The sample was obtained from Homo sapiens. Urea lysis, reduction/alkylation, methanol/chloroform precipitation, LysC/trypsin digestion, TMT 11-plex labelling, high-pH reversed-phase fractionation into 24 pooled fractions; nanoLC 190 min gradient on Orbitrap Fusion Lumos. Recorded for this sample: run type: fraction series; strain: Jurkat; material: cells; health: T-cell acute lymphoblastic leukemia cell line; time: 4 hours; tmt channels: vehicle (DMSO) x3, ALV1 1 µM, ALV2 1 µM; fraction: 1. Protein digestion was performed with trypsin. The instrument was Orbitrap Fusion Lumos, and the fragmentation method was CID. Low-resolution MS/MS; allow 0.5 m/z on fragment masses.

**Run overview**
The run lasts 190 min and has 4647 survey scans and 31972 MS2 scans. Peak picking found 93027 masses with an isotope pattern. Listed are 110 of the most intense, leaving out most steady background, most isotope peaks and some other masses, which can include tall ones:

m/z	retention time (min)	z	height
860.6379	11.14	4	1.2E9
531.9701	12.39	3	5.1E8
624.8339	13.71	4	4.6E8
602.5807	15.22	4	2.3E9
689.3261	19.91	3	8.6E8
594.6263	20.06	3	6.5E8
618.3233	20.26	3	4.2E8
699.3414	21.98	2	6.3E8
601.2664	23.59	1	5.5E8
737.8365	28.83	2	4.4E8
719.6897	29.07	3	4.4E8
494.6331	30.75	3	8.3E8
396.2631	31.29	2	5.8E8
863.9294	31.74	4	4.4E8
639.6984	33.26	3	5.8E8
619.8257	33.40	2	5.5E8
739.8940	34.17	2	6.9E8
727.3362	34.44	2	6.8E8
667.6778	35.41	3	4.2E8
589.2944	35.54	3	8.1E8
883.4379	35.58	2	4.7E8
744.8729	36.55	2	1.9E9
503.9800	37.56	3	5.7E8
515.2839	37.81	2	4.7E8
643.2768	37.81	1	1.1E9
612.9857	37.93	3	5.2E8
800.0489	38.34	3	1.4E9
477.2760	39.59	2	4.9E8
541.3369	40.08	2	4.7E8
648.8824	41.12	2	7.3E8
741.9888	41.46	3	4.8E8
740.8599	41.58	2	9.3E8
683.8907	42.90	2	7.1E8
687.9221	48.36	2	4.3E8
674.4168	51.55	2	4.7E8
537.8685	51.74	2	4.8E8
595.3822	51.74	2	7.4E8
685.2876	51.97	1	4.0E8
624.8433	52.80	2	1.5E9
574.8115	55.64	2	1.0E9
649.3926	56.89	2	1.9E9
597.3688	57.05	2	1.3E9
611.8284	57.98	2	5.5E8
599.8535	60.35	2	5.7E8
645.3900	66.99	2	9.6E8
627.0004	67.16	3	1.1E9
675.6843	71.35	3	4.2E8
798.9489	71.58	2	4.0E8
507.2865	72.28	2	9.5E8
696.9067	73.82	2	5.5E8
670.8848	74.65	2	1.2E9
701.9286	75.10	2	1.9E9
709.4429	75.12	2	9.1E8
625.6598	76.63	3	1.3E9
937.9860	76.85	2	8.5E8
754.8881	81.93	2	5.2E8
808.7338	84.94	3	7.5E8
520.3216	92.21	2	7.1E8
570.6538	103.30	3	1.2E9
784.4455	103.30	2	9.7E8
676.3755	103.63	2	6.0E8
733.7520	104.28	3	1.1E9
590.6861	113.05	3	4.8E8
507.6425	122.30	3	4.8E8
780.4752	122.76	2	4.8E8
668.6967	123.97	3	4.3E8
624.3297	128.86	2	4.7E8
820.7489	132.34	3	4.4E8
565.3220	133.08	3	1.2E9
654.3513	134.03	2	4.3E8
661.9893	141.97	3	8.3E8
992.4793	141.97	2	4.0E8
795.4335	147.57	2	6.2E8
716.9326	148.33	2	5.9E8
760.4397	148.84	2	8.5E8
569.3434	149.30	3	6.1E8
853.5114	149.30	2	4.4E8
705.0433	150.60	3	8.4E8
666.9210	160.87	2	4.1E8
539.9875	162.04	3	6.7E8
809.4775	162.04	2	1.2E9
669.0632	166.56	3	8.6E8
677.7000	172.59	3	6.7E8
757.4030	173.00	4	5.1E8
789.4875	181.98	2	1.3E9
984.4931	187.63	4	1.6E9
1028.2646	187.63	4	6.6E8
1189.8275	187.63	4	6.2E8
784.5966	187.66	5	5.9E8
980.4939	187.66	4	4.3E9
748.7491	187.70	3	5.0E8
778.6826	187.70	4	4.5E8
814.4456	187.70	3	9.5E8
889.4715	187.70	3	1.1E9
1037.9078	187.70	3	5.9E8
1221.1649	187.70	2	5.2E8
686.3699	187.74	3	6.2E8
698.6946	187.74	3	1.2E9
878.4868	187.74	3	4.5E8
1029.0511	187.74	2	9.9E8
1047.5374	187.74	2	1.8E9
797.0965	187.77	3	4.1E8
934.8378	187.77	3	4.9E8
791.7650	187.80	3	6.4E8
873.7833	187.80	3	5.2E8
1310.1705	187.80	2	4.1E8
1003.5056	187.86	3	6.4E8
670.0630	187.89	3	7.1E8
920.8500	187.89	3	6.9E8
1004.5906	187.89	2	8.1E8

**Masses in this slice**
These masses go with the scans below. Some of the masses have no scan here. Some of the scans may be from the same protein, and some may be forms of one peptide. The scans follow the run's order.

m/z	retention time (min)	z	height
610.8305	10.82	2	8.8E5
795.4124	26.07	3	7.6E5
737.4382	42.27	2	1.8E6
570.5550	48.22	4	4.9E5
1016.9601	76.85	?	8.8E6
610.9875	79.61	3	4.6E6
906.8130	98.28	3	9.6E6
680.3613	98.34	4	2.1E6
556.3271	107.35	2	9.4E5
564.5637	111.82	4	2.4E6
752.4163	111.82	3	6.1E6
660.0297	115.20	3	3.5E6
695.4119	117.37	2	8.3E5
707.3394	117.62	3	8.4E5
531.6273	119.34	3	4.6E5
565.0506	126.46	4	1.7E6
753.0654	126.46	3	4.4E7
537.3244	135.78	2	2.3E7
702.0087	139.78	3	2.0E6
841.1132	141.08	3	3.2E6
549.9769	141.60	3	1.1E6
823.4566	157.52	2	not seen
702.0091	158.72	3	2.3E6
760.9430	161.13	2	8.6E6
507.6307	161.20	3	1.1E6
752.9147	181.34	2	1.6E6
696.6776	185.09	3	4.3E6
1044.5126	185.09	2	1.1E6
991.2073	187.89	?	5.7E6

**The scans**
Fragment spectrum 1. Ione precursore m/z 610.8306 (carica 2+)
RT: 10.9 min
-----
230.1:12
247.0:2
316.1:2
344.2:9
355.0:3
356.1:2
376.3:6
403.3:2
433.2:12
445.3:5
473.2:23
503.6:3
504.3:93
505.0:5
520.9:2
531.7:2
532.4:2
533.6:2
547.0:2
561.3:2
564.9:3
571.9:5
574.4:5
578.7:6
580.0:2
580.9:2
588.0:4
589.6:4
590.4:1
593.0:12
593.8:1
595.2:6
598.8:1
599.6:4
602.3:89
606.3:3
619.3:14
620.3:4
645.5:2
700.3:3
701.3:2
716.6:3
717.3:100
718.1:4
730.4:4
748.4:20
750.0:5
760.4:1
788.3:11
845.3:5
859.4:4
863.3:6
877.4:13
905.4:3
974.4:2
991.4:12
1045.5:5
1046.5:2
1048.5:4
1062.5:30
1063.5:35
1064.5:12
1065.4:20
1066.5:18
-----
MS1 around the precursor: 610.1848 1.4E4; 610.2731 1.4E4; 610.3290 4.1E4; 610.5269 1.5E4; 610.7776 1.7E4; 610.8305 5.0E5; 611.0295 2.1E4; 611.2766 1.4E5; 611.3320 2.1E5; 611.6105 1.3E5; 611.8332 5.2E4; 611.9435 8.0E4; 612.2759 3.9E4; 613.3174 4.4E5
Interpreted peaks: a1 316.1, b1 344.2, y1 376.3, y2 433.2, a2 445.3, b2 473.2, y3 504.3, y4 619.3, y4 M+1 620.3, b4-NH3 700.3, b4 717.3, b4 M+1 718.1, y5-H2O 730.4, y5 748.4, b5 788.3, b6 845.3, y6-H2O 859.4, y6 877.4
Candidate sequences:
1. (tmt)-NEEDAGK(tmt) - 0.99
Source protein: Heterogeneous nuclear ribonucleoprotein A/B (HNRNPAB, Q99729)

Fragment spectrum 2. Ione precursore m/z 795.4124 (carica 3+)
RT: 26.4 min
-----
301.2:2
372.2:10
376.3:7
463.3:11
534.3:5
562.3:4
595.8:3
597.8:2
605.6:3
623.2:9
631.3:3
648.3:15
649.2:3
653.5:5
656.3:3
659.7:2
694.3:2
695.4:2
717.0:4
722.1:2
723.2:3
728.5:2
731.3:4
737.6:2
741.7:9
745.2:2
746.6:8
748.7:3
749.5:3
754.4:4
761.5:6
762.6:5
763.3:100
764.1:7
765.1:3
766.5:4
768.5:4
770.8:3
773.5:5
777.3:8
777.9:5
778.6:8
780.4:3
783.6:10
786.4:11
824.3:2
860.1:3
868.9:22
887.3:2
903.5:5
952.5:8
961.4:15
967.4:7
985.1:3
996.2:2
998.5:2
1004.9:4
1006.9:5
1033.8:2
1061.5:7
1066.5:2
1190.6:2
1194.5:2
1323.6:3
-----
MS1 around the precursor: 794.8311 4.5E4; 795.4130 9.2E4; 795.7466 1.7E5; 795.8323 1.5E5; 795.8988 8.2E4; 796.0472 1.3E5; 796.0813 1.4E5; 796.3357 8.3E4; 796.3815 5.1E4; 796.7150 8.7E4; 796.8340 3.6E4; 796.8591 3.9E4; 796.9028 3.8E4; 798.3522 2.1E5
Interpreted peaks: b1 301.2, b2 372.2, y1 376.3, y2 463.3, y3 534.3, b10++ 562.3, y9++ 595.8, y4 648.3, y4 M+1 649.2, y12++ 717.0, y5 761.5, b16++ 868.9, b8 952.5, b18++ 961.4, y18++ 1006.9, y8 1061.5, b9 1066.5, y9 1190.6, b11 1194.5, b12 1323.6
Candidate sequences:
1. (tmt)-AAPPSGNQNGAEGDQINASK(tmt) - 0.99
Source protein: Heterogeneous nuclear ribonucleoprotein A/B (HNRNPAB, Q99729)

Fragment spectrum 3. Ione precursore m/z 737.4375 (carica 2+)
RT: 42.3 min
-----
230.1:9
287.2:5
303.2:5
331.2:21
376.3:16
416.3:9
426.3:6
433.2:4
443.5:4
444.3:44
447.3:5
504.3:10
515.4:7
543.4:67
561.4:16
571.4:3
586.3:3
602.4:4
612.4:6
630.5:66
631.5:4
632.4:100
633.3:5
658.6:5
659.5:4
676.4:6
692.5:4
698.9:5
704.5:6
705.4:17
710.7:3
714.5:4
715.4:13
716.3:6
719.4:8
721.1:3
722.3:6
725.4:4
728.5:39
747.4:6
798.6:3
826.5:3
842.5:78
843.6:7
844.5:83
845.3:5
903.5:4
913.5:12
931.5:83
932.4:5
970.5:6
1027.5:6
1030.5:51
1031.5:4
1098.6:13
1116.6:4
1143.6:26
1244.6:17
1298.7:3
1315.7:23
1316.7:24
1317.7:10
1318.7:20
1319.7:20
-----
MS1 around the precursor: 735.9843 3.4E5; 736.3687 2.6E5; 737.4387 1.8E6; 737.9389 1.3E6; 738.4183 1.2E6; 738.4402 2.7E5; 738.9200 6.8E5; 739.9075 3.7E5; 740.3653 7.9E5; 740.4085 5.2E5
Interpreted peaks: a1 303.2, b1 331.2, y1 376.3, a2 416.3, b2-H2O 426.3, b2 444.3, y2 447.3, y3 504.3, a3 515.4, b3 543.4, y4 561.4, a4 602.4, b4-H2O 612.4, b4 630.5, b4 M+1 631.5, y5 632.4, y5 M+1 633.3, prec-H2O++ 728.5, y6 747.4, y7-H2O 826.5, b6 842.5, b6 M+1 843.6, y7 844.5, y7 M+1 845.3, b7 913.5, y8 931.5, y8 M+1 932.4, b8 970.5, b9 1027.5, y9 1030.5, y9 M+1 1031.5, b10 1098.6, y10 1143.6
Candidate sequences:
1. (tmt)-TIVSPDAGGAK(tmt) - 0.99
Source protein: Ribose-phosphate pyrophosphokinase 1 (PRPS1, P60891)

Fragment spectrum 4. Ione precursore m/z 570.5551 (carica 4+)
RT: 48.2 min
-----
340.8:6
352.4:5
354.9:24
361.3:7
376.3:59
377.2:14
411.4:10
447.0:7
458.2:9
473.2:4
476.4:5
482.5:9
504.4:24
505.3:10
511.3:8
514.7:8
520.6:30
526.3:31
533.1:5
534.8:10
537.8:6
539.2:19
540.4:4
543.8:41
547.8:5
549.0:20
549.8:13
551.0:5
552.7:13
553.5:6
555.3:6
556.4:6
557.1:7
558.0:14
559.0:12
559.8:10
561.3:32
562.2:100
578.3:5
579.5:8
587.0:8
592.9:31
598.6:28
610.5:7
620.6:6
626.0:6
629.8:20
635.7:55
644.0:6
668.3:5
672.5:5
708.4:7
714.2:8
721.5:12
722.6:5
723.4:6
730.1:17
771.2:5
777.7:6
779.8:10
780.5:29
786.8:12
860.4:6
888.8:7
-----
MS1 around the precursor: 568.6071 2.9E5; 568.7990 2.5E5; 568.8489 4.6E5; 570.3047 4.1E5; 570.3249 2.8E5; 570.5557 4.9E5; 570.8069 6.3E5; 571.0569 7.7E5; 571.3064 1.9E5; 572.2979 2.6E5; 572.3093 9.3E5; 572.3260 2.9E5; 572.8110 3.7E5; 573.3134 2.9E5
Interpreted peaks: b4++ 354.9, y1 376.3, y1 M+1 377.2, b5++ 411.4, b2 458.2, b11+++ 482.5, y2 504.4, y2 M+1 505.3, b7++ 511.3, b12+++ 520.6, y3 or y8++ 561.3, b14+++ 592.9, y9++ 629.8, b15+++ 635.7, b9++ 644.0, b10++ 672.5, b4 708.4, y4 721.5, y4 M+1 722.6, y11++ 730.1, b12++ 779.8, y12++ 786.8
Candidate sequences:
1. (tmt)-DILHLAEHQGTNC(cam)GQK(tmt) - 0.99
Source protein: Zinc finger protein 211 (ZNF211, Q13398)

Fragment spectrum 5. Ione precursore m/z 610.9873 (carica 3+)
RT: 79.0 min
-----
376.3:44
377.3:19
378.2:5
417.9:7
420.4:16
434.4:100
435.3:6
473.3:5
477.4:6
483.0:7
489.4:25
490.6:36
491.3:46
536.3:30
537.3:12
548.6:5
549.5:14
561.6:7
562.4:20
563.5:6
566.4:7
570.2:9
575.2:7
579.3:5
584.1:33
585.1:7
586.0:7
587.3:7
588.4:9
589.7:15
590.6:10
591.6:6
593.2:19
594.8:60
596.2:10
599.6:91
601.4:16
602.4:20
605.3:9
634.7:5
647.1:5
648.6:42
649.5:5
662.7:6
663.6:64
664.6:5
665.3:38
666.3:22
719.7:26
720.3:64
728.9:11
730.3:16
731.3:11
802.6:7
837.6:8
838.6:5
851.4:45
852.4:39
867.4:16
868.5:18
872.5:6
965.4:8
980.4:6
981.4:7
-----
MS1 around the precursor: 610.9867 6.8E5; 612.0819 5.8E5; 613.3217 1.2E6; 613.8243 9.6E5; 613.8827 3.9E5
Interpreted peaks: y1 376.3, b5++ 434.4, b6++ 490.6, y2 536.3, y2 M+1 537.3, b7++ 584.1, b3 601.4, prec-H2O+++ 605.3, b8++ 648.6, y3 665.3, b4 730.3, y4 851.4, b5 867.4, b6 980.4
Candidate sequences:
1. (tmt)-IEEEHLWEC(cam)K(tmt) - 0.99
Source protein: Zinc finger MYM-type protein 4 (ZMYM4, Q5VZL5)

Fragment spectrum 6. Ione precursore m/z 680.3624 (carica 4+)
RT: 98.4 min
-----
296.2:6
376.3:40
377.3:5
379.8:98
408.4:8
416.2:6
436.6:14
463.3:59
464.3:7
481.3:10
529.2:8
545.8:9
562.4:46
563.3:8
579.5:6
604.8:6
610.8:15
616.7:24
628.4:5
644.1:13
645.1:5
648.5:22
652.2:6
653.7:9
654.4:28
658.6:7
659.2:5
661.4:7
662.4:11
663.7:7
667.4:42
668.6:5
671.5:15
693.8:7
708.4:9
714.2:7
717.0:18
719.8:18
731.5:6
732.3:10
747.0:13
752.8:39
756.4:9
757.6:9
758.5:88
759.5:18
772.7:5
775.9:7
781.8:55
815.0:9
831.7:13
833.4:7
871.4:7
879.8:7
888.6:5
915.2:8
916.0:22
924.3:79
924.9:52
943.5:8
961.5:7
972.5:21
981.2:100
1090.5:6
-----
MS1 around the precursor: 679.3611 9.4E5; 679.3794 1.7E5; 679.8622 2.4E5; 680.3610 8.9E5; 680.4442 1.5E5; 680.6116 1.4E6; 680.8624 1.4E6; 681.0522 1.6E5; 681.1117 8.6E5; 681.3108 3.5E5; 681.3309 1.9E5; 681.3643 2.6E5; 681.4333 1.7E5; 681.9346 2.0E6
Interpreted peaks: y1 376.3, y1 M+1 377.3, y5++ 379.8, y2 463.3, y2 M+1 464.3, b8++ 481.3, y8++ 529.2, y3 562.4, y3 M+1 563.3, y9++ 579.5, y10++ 644.1, y4 661.4, b11++ 667.4, b12++ 717.0, b5 732.3, y5 758.5, y5 M+1 759.5, b13++ 781.8, y13++ 815.0, b14++ 831.7, b6 833.4, y6 871.4, y15++ 915.2, b16++ 924.3, b8 961.5, b17++ 981.2, b9 1090.5
Candidate sequences:
1. (tmt)-GSEQTTGAENEVETNALPVVSK(tmt) - 0.99
Source protein: Claspin (CLSPN, Q9HAW4)

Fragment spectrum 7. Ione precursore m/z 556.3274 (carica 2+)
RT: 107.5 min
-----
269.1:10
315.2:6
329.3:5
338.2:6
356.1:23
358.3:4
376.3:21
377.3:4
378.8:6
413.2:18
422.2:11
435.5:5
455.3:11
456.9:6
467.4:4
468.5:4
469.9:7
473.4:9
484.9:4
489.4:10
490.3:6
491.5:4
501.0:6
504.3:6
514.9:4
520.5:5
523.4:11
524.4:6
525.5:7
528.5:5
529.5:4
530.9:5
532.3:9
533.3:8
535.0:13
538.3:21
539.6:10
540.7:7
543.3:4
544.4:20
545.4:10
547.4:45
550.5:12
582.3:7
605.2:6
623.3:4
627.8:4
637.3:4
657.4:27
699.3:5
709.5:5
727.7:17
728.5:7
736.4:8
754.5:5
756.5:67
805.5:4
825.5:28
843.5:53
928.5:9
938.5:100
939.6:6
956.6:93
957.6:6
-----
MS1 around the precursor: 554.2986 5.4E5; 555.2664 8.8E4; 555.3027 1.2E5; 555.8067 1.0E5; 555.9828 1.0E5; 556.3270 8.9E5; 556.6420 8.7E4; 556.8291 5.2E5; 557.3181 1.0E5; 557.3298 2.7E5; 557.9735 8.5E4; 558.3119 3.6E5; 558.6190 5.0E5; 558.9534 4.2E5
Interpreted peaks: y3-H2O 358.3, y3 376.3, y4 523.4, prec-H2O++ 547.4, y5-NH3 605.2, b4 736.4
Candidate sequences:
1. (tmt)-FLVFNSR - 0.90
Source protein: Glycerol kinase 3 (GK3, Q14409)

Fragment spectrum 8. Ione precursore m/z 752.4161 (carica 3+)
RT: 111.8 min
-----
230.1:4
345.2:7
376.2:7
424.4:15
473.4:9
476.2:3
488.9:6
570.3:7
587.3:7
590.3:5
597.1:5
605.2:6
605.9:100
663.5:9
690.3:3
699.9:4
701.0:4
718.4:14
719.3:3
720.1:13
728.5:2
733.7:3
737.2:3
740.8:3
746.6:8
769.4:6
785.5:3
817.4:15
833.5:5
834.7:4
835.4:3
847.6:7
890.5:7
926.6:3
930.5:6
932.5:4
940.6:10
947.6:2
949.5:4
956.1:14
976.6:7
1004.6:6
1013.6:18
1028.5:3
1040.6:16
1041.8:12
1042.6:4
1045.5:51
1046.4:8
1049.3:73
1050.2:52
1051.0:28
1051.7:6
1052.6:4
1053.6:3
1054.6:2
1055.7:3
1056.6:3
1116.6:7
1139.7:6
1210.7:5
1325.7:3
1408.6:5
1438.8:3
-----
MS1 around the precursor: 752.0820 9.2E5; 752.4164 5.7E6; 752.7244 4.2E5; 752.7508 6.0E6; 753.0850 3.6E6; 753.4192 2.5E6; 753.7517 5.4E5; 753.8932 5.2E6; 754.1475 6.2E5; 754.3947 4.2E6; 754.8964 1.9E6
Interpreted peaks: b1 345.2, y1 376.2, y3++ 424.4, b2 476.2, y4++ 488.9, y5++ 570.3, b3 590.3, y6++ 605.9, y7++ 663.5, a4 690.3, b4 718.4, b4 M+1 719.3, y8++ 720.1, y9++ 769.4, b5 817.4, y10++ 833.5, y3 847.6, y11++ 890.5, b6 930.5, b12++ 940.6, y12++ 956.1, y4 976.6, b7-NH3 1028.5, b7 1045.5, b7 M+1 1046.4, b8 1116.6, y5 1139.7, y6 1210.7, y7 1325.7, b10 1408.6, y8 1438.8
Candidate sequences:
1. (tmt)-DMNQVLDAYENK(tmt)K(tmt) - 0.99
Source protein: Tryptophan--tRNA ligase, cytoplasmic (WARS1, P23381)

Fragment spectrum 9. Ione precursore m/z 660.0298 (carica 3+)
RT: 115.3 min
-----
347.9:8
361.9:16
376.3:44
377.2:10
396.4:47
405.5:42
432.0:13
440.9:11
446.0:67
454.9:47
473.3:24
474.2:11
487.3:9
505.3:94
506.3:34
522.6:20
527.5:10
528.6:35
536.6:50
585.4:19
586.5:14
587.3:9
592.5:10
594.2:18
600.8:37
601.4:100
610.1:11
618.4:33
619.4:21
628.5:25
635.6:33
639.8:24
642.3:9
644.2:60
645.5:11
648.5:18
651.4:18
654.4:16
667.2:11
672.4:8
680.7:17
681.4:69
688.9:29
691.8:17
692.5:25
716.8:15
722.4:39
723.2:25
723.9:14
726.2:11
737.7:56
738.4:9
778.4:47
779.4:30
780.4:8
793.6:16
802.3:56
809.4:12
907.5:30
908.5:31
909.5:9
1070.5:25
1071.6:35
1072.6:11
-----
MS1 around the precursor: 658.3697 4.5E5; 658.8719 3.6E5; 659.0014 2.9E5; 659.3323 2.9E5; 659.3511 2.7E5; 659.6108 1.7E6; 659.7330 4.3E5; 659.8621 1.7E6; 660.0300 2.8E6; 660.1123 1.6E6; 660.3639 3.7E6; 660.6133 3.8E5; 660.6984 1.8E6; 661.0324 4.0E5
Interpreted peaks: b4++ 361.9, y1 376.3, y1 M+1 377.2, b5++ 405.5, b6++ 454.9, y2-H2O 487.3, y2 505.3, y2 M+1 506.3, b7-H2O++ or y6-NH3++ 527.5, b7++ 536.6, b3 or y7++ 585.4, b8++ 600.8, y3 618.4, b9++ 680.7, b4 722.4, b10++ 737.7, y4 778.4, y4 M+1 779.4, b11++ 802.3, b5 809.4, y5 907.5, b6 908.5, b6 M+1 909.5, y6 1070.5, b7 1071.6, b7 M+1 1072.6
Candidate sequences:
1. (tmt)-EILHSVYEC(cam)IEK(tmt) - 0.99
Source protein: Glycerol kinase 3 (GK3, Q14409) (or a close relative)

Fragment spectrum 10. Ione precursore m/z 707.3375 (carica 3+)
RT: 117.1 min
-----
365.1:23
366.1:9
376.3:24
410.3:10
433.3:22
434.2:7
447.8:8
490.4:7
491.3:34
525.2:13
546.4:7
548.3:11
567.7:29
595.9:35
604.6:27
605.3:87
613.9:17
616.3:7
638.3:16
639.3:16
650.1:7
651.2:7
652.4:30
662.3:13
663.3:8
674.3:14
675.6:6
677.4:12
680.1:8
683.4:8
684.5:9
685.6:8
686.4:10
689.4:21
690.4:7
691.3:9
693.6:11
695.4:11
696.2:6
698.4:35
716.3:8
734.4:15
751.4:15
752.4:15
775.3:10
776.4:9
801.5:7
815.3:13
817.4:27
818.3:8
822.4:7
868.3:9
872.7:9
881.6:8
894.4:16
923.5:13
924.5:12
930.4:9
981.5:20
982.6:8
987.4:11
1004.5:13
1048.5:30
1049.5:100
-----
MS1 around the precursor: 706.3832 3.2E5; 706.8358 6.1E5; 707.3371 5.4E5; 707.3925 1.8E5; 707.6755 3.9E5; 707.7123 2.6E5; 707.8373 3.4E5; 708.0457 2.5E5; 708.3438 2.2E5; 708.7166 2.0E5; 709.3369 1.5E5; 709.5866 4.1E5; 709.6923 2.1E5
Interpreted peaks: y1 376.3, y5++ 447.8, y2 491.3, b9-H2O++ 548.3, b10++ 613.9, y9++ 650.1, y3 677.4, y4 734.4, b13++ or y12++ 815.3, b6 822.4, y5 894.4
Candidate sequences:
1. (tmt)-GM(ox)GLSMGSM(ox)IC(cam)GWDK(tmt) - 0.55
2. (tmt)-GM(ox)GLSM(ox)GSMIC(cam)GWDK(tmt) - 0.25
3. (tmt)-GMGLSM(ox)GSM(ox)IC(cam)GWDK(tmt) - 0.05
These differ only in where the modification sits.
Source protein: Proteasome subunit beta type-8 (PSMB8, P28062)

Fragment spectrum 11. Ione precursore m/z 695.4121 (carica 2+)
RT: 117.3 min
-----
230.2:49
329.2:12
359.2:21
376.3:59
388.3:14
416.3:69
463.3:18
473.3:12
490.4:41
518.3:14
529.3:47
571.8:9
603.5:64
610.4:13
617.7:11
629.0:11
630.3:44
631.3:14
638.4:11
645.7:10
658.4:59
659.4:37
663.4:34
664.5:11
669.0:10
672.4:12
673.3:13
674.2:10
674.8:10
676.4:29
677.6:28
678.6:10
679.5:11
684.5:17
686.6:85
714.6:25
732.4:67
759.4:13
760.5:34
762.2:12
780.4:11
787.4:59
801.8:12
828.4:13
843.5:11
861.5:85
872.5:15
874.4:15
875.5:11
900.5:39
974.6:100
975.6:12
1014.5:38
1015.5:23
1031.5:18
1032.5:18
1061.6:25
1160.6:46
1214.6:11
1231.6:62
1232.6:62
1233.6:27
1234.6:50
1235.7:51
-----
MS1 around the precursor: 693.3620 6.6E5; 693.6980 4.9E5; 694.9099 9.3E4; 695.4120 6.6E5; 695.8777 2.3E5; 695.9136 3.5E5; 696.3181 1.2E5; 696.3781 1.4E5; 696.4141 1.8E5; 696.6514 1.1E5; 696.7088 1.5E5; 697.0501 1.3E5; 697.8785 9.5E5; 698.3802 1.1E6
Interpreted peaks: y1-NH3 359.2, y1 376.3, a1 388.3, b1 416.3, y2-NH3 473.3, y2 490.4, b2 529.3, y3 603.5, a3 630.3, b3 658.4, prec-H2O++ 686.6, y4 732.4, a4 759.4, b4 787.4, y5-H2O 843.5, y5 861.5, a5 872.5, b5 900.5, y6 974.6, y6 M+1 975.6, b6 1014.5, b6 M+1 1015.5
Candidate sequences:
1. (tmt)-WIEELNK(tmt) - 0.90
Source protein: Coiled-coil domain-containing protein 66 (CCDC66, A2RUB6)

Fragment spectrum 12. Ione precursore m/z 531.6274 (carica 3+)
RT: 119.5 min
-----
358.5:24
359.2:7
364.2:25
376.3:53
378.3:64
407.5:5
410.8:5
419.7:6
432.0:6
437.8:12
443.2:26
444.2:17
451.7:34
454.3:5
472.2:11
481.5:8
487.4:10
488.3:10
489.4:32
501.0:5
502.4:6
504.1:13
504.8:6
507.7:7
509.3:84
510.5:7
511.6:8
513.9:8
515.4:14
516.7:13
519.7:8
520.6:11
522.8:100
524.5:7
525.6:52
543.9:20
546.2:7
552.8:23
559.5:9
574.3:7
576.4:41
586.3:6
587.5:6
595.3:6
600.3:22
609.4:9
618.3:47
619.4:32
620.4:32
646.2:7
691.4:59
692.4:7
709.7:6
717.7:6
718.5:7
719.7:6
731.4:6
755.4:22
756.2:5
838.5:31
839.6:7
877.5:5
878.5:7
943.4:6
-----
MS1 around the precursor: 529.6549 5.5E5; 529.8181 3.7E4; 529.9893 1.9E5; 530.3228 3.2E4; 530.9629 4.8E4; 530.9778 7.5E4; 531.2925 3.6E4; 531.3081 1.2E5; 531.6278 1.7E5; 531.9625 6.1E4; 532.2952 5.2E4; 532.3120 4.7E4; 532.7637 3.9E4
Interpreted peaks: y1 376.3, b4++ 378.3, b5++ 451.7, b2 487.4, y6++ 488.3, y2 489.4, b6++ 509.3, prec-H2O+++ 525.6, b7-H2O++ 543.9, b7++ 552.8, y3 576.4, b3-H2O or b8-H2O++ 600.3, b8++ 609.4, b3 618.3, y4 691.4, y4 M+1 692.4, b4 755.4, y5 838.5, y5 M+1 839.6
Candidate sequences:
1. (tmt)-WAMHFDSLK(tmt) - 0.99
Source protein: Coiled-coil domain-containing protein 66 (CCDC66, A2RUB6)

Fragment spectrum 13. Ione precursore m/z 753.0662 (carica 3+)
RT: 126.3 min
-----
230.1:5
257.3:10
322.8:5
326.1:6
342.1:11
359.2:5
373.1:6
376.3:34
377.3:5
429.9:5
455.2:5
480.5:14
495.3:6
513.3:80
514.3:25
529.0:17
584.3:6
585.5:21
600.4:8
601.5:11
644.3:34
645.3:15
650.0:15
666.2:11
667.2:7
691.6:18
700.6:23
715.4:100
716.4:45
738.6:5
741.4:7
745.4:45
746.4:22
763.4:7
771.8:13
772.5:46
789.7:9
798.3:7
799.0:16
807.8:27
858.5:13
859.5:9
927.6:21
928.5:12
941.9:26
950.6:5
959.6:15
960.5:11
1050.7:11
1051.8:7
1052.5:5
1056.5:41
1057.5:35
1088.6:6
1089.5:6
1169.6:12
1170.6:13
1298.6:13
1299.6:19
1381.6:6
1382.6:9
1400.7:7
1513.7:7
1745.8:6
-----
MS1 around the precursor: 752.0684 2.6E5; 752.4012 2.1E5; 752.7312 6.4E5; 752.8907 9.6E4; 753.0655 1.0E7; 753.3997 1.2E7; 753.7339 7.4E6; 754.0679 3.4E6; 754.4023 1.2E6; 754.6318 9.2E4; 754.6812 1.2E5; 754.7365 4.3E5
Interpreted peaks: y2++ 257.3, y3++ 322.8, b1 359.2, y4++ 373.1, y1 376.3, y1 M+1 377.3, y5++ 429.9, y6++ 480.5, y2-H2O 495.3, y2 513.3, y2 M+1 514.3, b7++ 529.0, b8++ 585.5, b3 600.4, y8++ 601.5, y3 644.3, y3 M+1 645.3, b9++ 650.0, y9++ 666.2, b10++ 700.6, b4 715.4, b4 M+1 716.4, y4 745.4, y4 M+1 746.4, y11++ 771.8, b12-H2O++ 798.3, b12++ 807.8, y5 858.5, y5 M+1 859.5, b6 927.6, b6 M+1 928.5, b14++ 941.9, y6 959.6, y6 M+1 960.5, b7 1056.5, y7 1088.6, b8 1169.6, b9 1298.6, b10-H2O 1381.6, b10-NH3 1382.6
Candidate sequences:
1. (tmt)-EQLDPDELETITMHK(tmt) - 0.99
Source protein: UDP-glucose:glycoprotein glucosyltransferase 1 (UGGT1, Q9NYU2)

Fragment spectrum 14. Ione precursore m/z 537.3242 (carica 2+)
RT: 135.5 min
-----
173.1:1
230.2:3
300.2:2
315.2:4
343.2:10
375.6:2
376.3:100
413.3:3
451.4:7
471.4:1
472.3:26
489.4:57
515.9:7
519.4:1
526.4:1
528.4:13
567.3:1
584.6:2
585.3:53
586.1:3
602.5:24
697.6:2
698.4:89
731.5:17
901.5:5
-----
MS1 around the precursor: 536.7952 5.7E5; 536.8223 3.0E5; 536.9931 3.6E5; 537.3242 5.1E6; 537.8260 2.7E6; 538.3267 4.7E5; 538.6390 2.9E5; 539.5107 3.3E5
Interpreted peaks: nothing assigned
Candidate sequences: unknown

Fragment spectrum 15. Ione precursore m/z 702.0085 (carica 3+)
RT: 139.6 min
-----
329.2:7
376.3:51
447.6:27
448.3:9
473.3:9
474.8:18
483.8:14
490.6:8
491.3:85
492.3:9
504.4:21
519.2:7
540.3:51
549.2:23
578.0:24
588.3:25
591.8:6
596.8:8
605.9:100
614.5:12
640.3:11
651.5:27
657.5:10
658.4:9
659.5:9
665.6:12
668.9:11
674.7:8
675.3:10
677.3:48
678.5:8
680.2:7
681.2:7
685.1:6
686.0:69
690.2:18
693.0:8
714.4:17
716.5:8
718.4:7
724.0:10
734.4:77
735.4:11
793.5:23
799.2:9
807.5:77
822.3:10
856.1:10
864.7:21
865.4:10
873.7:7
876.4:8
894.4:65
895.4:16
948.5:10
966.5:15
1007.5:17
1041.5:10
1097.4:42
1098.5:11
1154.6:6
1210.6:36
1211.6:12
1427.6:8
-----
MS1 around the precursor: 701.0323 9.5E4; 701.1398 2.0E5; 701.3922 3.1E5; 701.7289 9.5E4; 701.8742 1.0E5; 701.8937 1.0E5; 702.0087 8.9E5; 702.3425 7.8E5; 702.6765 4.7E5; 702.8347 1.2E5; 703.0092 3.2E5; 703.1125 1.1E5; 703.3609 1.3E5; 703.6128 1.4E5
Interpreted peaks: y1 376.3, y5++ 447.6, y2-H2O 473.3, b8-H2O++ 474.8, b8++ 483.8, y2 491.3, y2 M+1 492.3, y6++ 504.4, b9-H2O++ 540.3, b9++ 549.2, b4 588.3, b10-H2O++ 596.8, b10++ 605.9, b5 675.3, y3 677.3, y3 M+1 678.5, b11++ 686.0, b12++ 714.4, y4 734.4, y4 M+1 735.4, b13++ 807.5, b6 822.3, b14-H2O++ 856.1, b14++ 864.7, y5-H2O 876.4, y5 894.4, y5 M+1 895.4, b8 966.5, y6 1007.5, b9 1097.4, b9 M+1 1098.5, b10 1210.6, b10 M+1 1211.6, b12 1427.6
Candidate sequences:
1. (tmt)-GMGLSM(ox)GSMIC(cam)GWDK(tmt) - 0.99
Source protein: Proteasome subunit beta type-8 (PSMB8, P28062)

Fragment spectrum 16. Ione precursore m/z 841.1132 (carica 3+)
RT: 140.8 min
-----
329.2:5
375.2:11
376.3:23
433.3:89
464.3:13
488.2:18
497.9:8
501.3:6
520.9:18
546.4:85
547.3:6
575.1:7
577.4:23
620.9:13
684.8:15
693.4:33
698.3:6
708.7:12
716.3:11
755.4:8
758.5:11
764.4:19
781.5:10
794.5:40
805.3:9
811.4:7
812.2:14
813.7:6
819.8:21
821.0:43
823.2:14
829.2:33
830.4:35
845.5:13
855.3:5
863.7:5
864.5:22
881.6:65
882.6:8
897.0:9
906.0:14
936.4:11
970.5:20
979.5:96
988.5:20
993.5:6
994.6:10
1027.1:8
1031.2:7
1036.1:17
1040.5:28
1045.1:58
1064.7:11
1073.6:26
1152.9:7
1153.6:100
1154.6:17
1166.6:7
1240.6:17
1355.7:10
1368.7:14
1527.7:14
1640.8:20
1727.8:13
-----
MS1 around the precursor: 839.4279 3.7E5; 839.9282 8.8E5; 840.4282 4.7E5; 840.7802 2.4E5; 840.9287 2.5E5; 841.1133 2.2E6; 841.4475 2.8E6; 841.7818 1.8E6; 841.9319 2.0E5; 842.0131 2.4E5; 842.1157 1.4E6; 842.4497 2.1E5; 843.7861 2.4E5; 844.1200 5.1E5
Interpreted peaks: b1 329.2, y1 376.3, y2 433.3, b7++ 464.3, y7++ 497.9, b3 501.3, b8++ 520.9, y3 546.4, y3 M+1 547.3, b9++ 577.4, b10++ 620.9, y11++ 684.8, y4 693.4, b5 716.3, b13-H2O++ 755.4, b13++ 764.4, y5 794.5, b14-H2O++ 812.2, b14++ 821.0, b6 830.4, b15-H2O++ 855.3, b15++ or y6-NH3 864.5, y6 881.6, y6 M+1 882.6, b16-H2O++ 906.0, b17-H2O++ 979.5, b17++ 988.5, y7 994.6, b18-H2O++ 1036.1, b8 1040.5, b18++ 1045.1, b19-H2O++ 1064.7, b19++ 1073.6, b9 1153.6, b9 M+1 1154.6, y9 1166.6, b10 1240.6, b11 1355.7, y11 1368.7, b13 1527.7, b14 1640.8, b15 1727.8
Candidate sequences:
1. (tmt)-VGDSQNPLLSDGDLSTM(ox)IGK(tmt) - 0.99
Source protein: Transcription initiation factor IIB (GTF2B, Q00403)

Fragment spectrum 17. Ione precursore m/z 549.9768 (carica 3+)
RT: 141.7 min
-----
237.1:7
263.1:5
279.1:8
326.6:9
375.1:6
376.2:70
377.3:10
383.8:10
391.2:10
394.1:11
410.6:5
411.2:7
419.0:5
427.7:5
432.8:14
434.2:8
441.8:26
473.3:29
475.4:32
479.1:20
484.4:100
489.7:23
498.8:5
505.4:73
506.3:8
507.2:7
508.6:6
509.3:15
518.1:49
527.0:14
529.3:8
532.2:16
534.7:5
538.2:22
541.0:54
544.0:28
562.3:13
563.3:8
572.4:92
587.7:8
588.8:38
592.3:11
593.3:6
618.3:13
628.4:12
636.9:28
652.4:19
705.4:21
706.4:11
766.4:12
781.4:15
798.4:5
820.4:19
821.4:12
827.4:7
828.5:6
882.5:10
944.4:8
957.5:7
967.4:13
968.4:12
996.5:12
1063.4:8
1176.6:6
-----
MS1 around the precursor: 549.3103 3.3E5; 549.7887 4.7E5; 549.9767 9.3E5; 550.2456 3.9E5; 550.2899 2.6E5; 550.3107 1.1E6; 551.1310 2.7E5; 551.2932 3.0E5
Interpreted peaks: y1 376.2, y1 M+1 377.3, y4++ 383.8, b4++ 391.2, b5-H2O++ 432.8, y5++ 434.2, b5++ 441.8, b6++ 498.8, y2 505.4, y2 M+1 506.3, prec-H2O+++ 544.0, b7++ 572.4, b3 618.3, b8++ 636.9, y3 652.4, y4 766.4, b4 781.4, b5 882.5, b6 996.5
Candidate sequences:
1. (tmt)-IFQYTNFEK(tmt) - 0.99
Source protein: Geranylgeranyl transferase type-1 subunit beta (PGGT1B, P53609)

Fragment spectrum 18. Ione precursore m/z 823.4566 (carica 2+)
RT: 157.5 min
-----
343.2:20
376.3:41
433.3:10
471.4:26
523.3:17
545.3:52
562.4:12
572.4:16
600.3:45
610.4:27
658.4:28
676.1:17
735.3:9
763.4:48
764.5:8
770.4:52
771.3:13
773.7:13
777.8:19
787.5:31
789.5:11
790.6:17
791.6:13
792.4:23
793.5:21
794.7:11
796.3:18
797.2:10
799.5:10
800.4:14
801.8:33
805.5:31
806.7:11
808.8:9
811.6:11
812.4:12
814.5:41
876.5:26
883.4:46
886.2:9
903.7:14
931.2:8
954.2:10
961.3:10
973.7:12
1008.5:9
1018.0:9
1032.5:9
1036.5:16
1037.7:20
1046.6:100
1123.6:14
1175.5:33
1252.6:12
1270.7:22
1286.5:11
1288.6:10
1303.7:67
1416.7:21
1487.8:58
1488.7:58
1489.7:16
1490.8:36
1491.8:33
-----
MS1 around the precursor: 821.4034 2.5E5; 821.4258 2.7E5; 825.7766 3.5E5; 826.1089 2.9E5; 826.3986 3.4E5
Interpreted peaks: b1 343.2, y1 376.3, b2 471.4, y2 523.3, a3 572.4, b3 600.3, y3 610.4, b4 763.4, b4 M+1 764.5, y4 770.4, y4 M+1 771.3, prec-H2O++ 814.5, b5 876.5, y5 883.4, a6 1008.5, b6 1036.5, y6 1046.6, b7 1123.6, y7 1175.5, b8-H2O 1252.6, b8 1270.7, y8 1303.7
Candidate sequences:
1. (tmt)-LQEYLC(cam)SFK(tmt) - 0.99
Source protein: La-related protein 1B (LARP1B, Q659C4)

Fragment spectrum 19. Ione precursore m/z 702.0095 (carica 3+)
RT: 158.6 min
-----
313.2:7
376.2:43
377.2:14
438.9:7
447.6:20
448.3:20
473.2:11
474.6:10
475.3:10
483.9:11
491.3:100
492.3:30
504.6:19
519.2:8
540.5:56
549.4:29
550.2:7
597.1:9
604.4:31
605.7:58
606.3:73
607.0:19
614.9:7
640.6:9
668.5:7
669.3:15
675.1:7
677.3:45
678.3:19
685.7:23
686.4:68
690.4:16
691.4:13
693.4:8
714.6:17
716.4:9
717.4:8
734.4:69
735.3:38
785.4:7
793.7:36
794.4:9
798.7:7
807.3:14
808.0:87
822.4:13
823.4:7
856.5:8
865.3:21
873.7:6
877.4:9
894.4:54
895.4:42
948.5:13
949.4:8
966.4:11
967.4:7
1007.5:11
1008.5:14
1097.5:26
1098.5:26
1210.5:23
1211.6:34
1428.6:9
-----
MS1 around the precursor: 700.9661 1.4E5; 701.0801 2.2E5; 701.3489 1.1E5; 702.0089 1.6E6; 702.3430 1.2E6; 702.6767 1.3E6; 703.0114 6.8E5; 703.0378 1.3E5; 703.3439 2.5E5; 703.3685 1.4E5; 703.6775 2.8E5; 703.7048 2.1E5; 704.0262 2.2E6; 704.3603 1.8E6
The same precursor as scan 15, but 19 min later. A modification may sit on another residue here, which would move the fragments between the two sites. Recurring here: that scan's b12++, y1, y2, y3, y4, y5, y5++ and y6.
Interpreted peaks: y1 376.2, y1 M+1 377.2, y5++ 447.6, b3-H2O or y2-H2O 473.2, b8++ 483.9, y2 491.3, y2 M+1 492.3, b9-H2O++ 540.5, b9++ 549.4, b4 604.4, b10++ 605.7, y3 677.3, y3 M+1 678.3, b11++ 685.7, b12++ 714.6, y4-H2O 716.4, y4 734.4, y4 M+1 735.3, a6 794.4, b13++ or y12++ 807.3, b6 822.4, b6 M+1 823.4, b14++ 865.3, y5-NH3 877.4, y5 894.4, b8-H2O 948.5, b8-H2O M+1 949.4, b8 966.4, b8 M+1 967.4, y6 1007.5, b9 1097.5, b10 1210.5
Candidate sequences:
1. (tmt)-GM(ox)GLSMGSMIC(cam)GWDK(tmt) - 0.70
2. (tmt)-GMGLSM(ox)GSMIC(cam)GWDK(tmt) - 0.30
These differ only in where the modification sits.
Source protein: Proteasome subunit beta type-8 (PSMB8, P28062)

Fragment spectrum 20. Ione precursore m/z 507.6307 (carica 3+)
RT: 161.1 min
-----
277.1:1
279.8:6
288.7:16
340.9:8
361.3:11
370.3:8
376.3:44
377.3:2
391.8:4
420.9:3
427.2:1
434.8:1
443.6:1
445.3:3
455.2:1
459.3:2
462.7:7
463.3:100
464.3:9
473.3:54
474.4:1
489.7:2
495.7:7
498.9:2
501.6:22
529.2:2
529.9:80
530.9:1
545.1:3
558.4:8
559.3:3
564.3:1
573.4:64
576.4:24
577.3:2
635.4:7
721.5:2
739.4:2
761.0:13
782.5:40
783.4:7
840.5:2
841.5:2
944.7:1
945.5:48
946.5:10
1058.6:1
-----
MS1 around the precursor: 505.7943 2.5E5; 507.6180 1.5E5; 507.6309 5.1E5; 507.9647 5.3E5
Interpreted peaks: y3++ 288.7, y4-H2O++ 361.3, y4++ 370.3, y1 376.3, y1 M+1 377.3, b4++ 391.8, y2-H2O 445.3, y2 463.3, y2 M+1 464.3, b5++ 473.3, prec-H2O+++ 501.6, b6++ 529.9, y3-H2O 558.4, b7++ 573.4, y3 576.4, y3 M+1 577.3, b3 635.4, y4-H2O 721.5, y4 739.4, b4 782.5, b4 M+1 783.4, b5 945.5, b5 M+1 946.5, b6 1058.6
Candidate sequences:
1. (tmt)-LYEFYLSK(tmt) - 0.99
Source protein: Zinc finger MYM-type protein 4 (ZMYM4, Q5VZL5)

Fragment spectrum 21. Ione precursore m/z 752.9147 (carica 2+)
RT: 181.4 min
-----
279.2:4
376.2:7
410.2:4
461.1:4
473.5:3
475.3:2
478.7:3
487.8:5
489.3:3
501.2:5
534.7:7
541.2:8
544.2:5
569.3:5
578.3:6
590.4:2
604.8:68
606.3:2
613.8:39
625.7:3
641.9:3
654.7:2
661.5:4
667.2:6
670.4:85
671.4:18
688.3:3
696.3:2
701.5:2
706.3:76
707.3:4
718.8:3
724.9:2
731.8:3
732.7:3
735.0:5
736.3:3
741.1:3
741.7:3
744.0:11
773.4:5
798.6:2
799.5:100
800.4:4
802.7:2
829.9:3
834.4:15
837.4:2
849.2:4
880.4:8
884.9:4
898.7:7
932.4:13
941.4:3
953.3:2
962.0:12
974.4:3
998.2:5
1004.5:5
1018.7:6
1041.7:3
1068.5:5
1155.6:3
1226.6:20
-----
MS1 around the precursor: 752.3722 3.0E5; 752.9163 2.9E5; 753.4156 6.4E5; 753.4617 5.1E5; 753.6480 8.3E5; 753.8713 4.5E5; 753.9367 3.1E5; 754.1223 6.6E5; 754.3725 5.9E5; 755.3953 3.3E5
Interpreted peaks: y2 279.2, b4-NH3 541.2, b5 671.4, y7-H2O 688.3, y7 706.3, y7 M+1 707.3, prec-H2O++ 744.0, b6 799.5, b6 M+1 800.4, y8 834.4, y10 1004.5, b9 1068.5, b10 1155.6, b11 1226.6
Candidate sequences:
1. (tmt)-GTLGLQPGDSALF - 0.99
Source protein: UDP-glucose:glycoprotein glucosyltransferase 1 (UGGT1, Q9NYU2)

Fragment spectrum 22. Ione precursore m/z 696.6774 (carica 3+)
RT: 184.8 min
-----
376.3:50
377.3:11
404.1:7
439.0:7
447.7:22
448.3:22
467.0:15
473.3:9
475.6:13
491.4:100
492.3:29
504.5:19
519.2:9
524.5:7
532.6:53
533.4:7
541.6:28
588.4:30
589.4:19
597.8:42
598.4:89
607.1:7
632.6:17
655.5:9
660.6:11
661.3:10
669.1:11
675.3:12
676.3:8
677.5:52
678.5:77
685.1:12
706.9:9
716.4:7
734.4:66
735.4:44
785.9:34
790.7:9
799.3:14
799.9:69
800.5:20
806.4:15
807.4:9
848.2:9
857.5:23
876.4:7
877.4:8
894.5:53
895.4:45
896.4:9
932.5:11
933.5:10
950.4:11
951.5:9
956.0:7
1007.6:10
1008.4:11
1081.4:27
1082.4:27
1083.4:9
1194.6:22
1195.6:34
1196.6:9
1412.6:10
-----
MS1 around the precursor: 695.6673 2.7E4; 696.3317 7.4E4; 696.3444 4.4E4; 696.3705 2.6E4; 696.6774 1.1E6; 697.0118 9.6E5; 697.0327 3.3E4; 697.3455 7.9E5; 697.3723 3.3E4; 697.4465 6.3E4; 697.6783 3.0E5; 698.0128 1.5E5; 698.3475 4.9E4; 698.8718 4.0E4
Against scan 15, the neutral mass is about 15.99 Da lighter. Shared peaks include that scan's y1, y2, y3, y4, y5, y5++, y6 and y6++. Moved by the same mass, divided by the ion's charge: scan 15's b6 to 806.4, b8 to 950.4, b9 to 1081.4, b9++ to 541.6, b10 to 1194.6.
Interpreted peaks: y1 376.3, y1 M+1 377.3, y5++ 447.7, b8-H2O++ 467.0, y2-H2O 473.3, y2 491.4, y2 M+1 492.3, y6++ 504.5, b9-H2O++ 532.6, b9++ 541.6, b4 588.4, b10++ 597.8, b11-H2O++ 669.1, b5 675.3, y3 677.5, y4-H2O 716.4, y4 734.4, b6 806.4, y5-H2O 876.4, y5-NH3 877.4, y5 894.5, b8-H2O 932.5, b8 950.4, y6 1007.6, b9 1081.4, b10 1194.6
Candidate sequences:
1. (tmt)-GMGLSMGSMIC(cam)GWDK(tmt) - 0.99
Source protein: Proteasome subunit beta type-8 (PSMB8, P28062)

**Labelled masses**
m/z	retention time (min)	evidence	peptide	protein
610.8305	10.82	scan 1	(tmt)-NEEDAGK(tmt)	HNRNPAB
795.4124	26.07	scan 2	(tmt)-AAPPSGNQNGAEGDQINASK(tmt)	HNRNPAB
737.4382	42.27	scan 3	(tmt)-TIVSPDAGGAK(tmt)	PRPS1
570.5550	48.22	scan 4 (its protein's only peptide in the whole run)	(tmt)-DILHLAEHQGTNC(cam)GQK(tmt)	ZNF211 (rests on one peptide)
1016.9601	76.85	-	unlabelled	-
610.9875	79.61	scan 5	(tmt)-IEEEHLWEC(cam)K(tmt)	ZMYM4
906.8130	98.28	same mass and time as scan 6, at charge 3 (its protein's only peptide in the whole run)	(tmt)-GSEQTTGAENEVETNALPVVSK(tmt)	CLSPN (rests on one peptide)
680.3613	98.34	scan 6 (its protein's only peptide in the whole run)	(tmt)-GSEQTTGAENEVETNALPVVSK(tmt)	CLSPN (rests on one peptide)
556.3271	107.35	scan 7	(tmt)-FLVFNSR	GK3
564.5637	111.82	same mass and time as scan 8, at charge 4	(tmt)-DMNQVLDAYENK(tmt)K(tmt)	WARS1
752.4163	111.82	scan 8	(tmt)-DMNQVLDAYENK(tmt)K(tmt)	WARS1
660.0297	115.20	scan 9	(tmt)-EILHSVYEC(cam)IEK(tmt)	GK3 (or a close relative)
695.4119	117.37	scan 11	(tmt)-WIEELNK(tmt)	CCDC66
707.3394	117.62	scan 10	(tmt)-GM(ox)GLSMGSM(ox)IC(cam)GWDK(tmt) (site uncertain)	PSMB8
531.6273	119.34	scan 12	(tmt)-WAMHFDSLK(tmt)	CCDC66
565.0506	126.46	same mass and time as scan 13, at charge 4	(tmt)-EQLDPDELETITMHK(tmt)	UGGT1
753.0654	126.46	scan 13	(tmt)-EQLDPDELETITMHK(tmt)	UGGT1
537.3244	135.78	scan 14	unlabelled	-
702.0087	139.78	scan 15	(tmt)-GMGLSM(ox)GSMIC(cam)GWDK(tmt)	PSMB8
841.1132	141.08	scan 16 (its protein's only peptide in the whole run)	(tmt)-VGDSQNPLLSDGDLSTM(ox)IGK(tmt)	GTF2B (rests on one peptide)
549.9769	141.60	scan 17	(tmt)-IFQYTNFEK(tmt)	PGGT1B
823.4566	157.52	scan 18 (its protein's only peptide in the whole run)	(tmt)-LQEYLC(cam)SFK(tmt)	LARP1B (rests on one peptide)
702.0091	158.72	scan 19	(tmt)-GM(ox)GLSMGSMIC(cam)GWDK(tmt) (site uncertain)	PSMB8
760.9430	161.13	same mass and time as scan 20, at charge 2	(tmt)-LYEFYLSK(tmt)	ZMYM4
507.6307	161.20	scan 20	(tmt)-LYEFYLSK(tmt)	ZMYM4
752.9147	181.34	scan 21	(tmt)-GTLGLQPGDSALF	UGGT1
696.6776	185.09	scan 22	(tmt)-GMGLSMGSMIC(cam)GWDK(tmt)	PSMB8
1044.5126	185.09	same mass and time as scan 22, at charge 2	(tmt)-GMGLSMGSMIC(cam)GWDK(tmt)	PSMB8
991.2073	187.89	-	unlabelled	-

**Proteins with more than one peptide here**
- Scans 1 and 2: 2 peptides of Heterogeneous nuclear ribonucleoprotein A/B (HNRNPAB, Q99729). These scans cover residues 44-70 of its 332 residues.
- Scans 5 and 20: 2 peptides of Zinc finger MYM-type protein 4 (ZMYM4, Q5VZL5). These scans cover residues 1360-1369 and 1472-1479 of its 1548 residues.
- Scans 7 and 9: 2 peptides of Glycerol kinase 3 (GK3, Q14409). These scans cover residues 25-31 and 59-70 of its 553 residues. 1 of the peptides could also come from a close relative.
- Scans 11 and 12: 2 peptides of Coiled-coil domain-containing protein 66 (CCDC66, A2RUB6). These scans cover residues 332-338 and 363-371 of its 948 residues.
- Scans 13 and 21: 2 peptides of UDP-glucose:glycoprotein glucosyltransferase 1 (UGGT1, Q9NYU2). These scans cover residues 382-394 and 644-658 of its 1555 residues.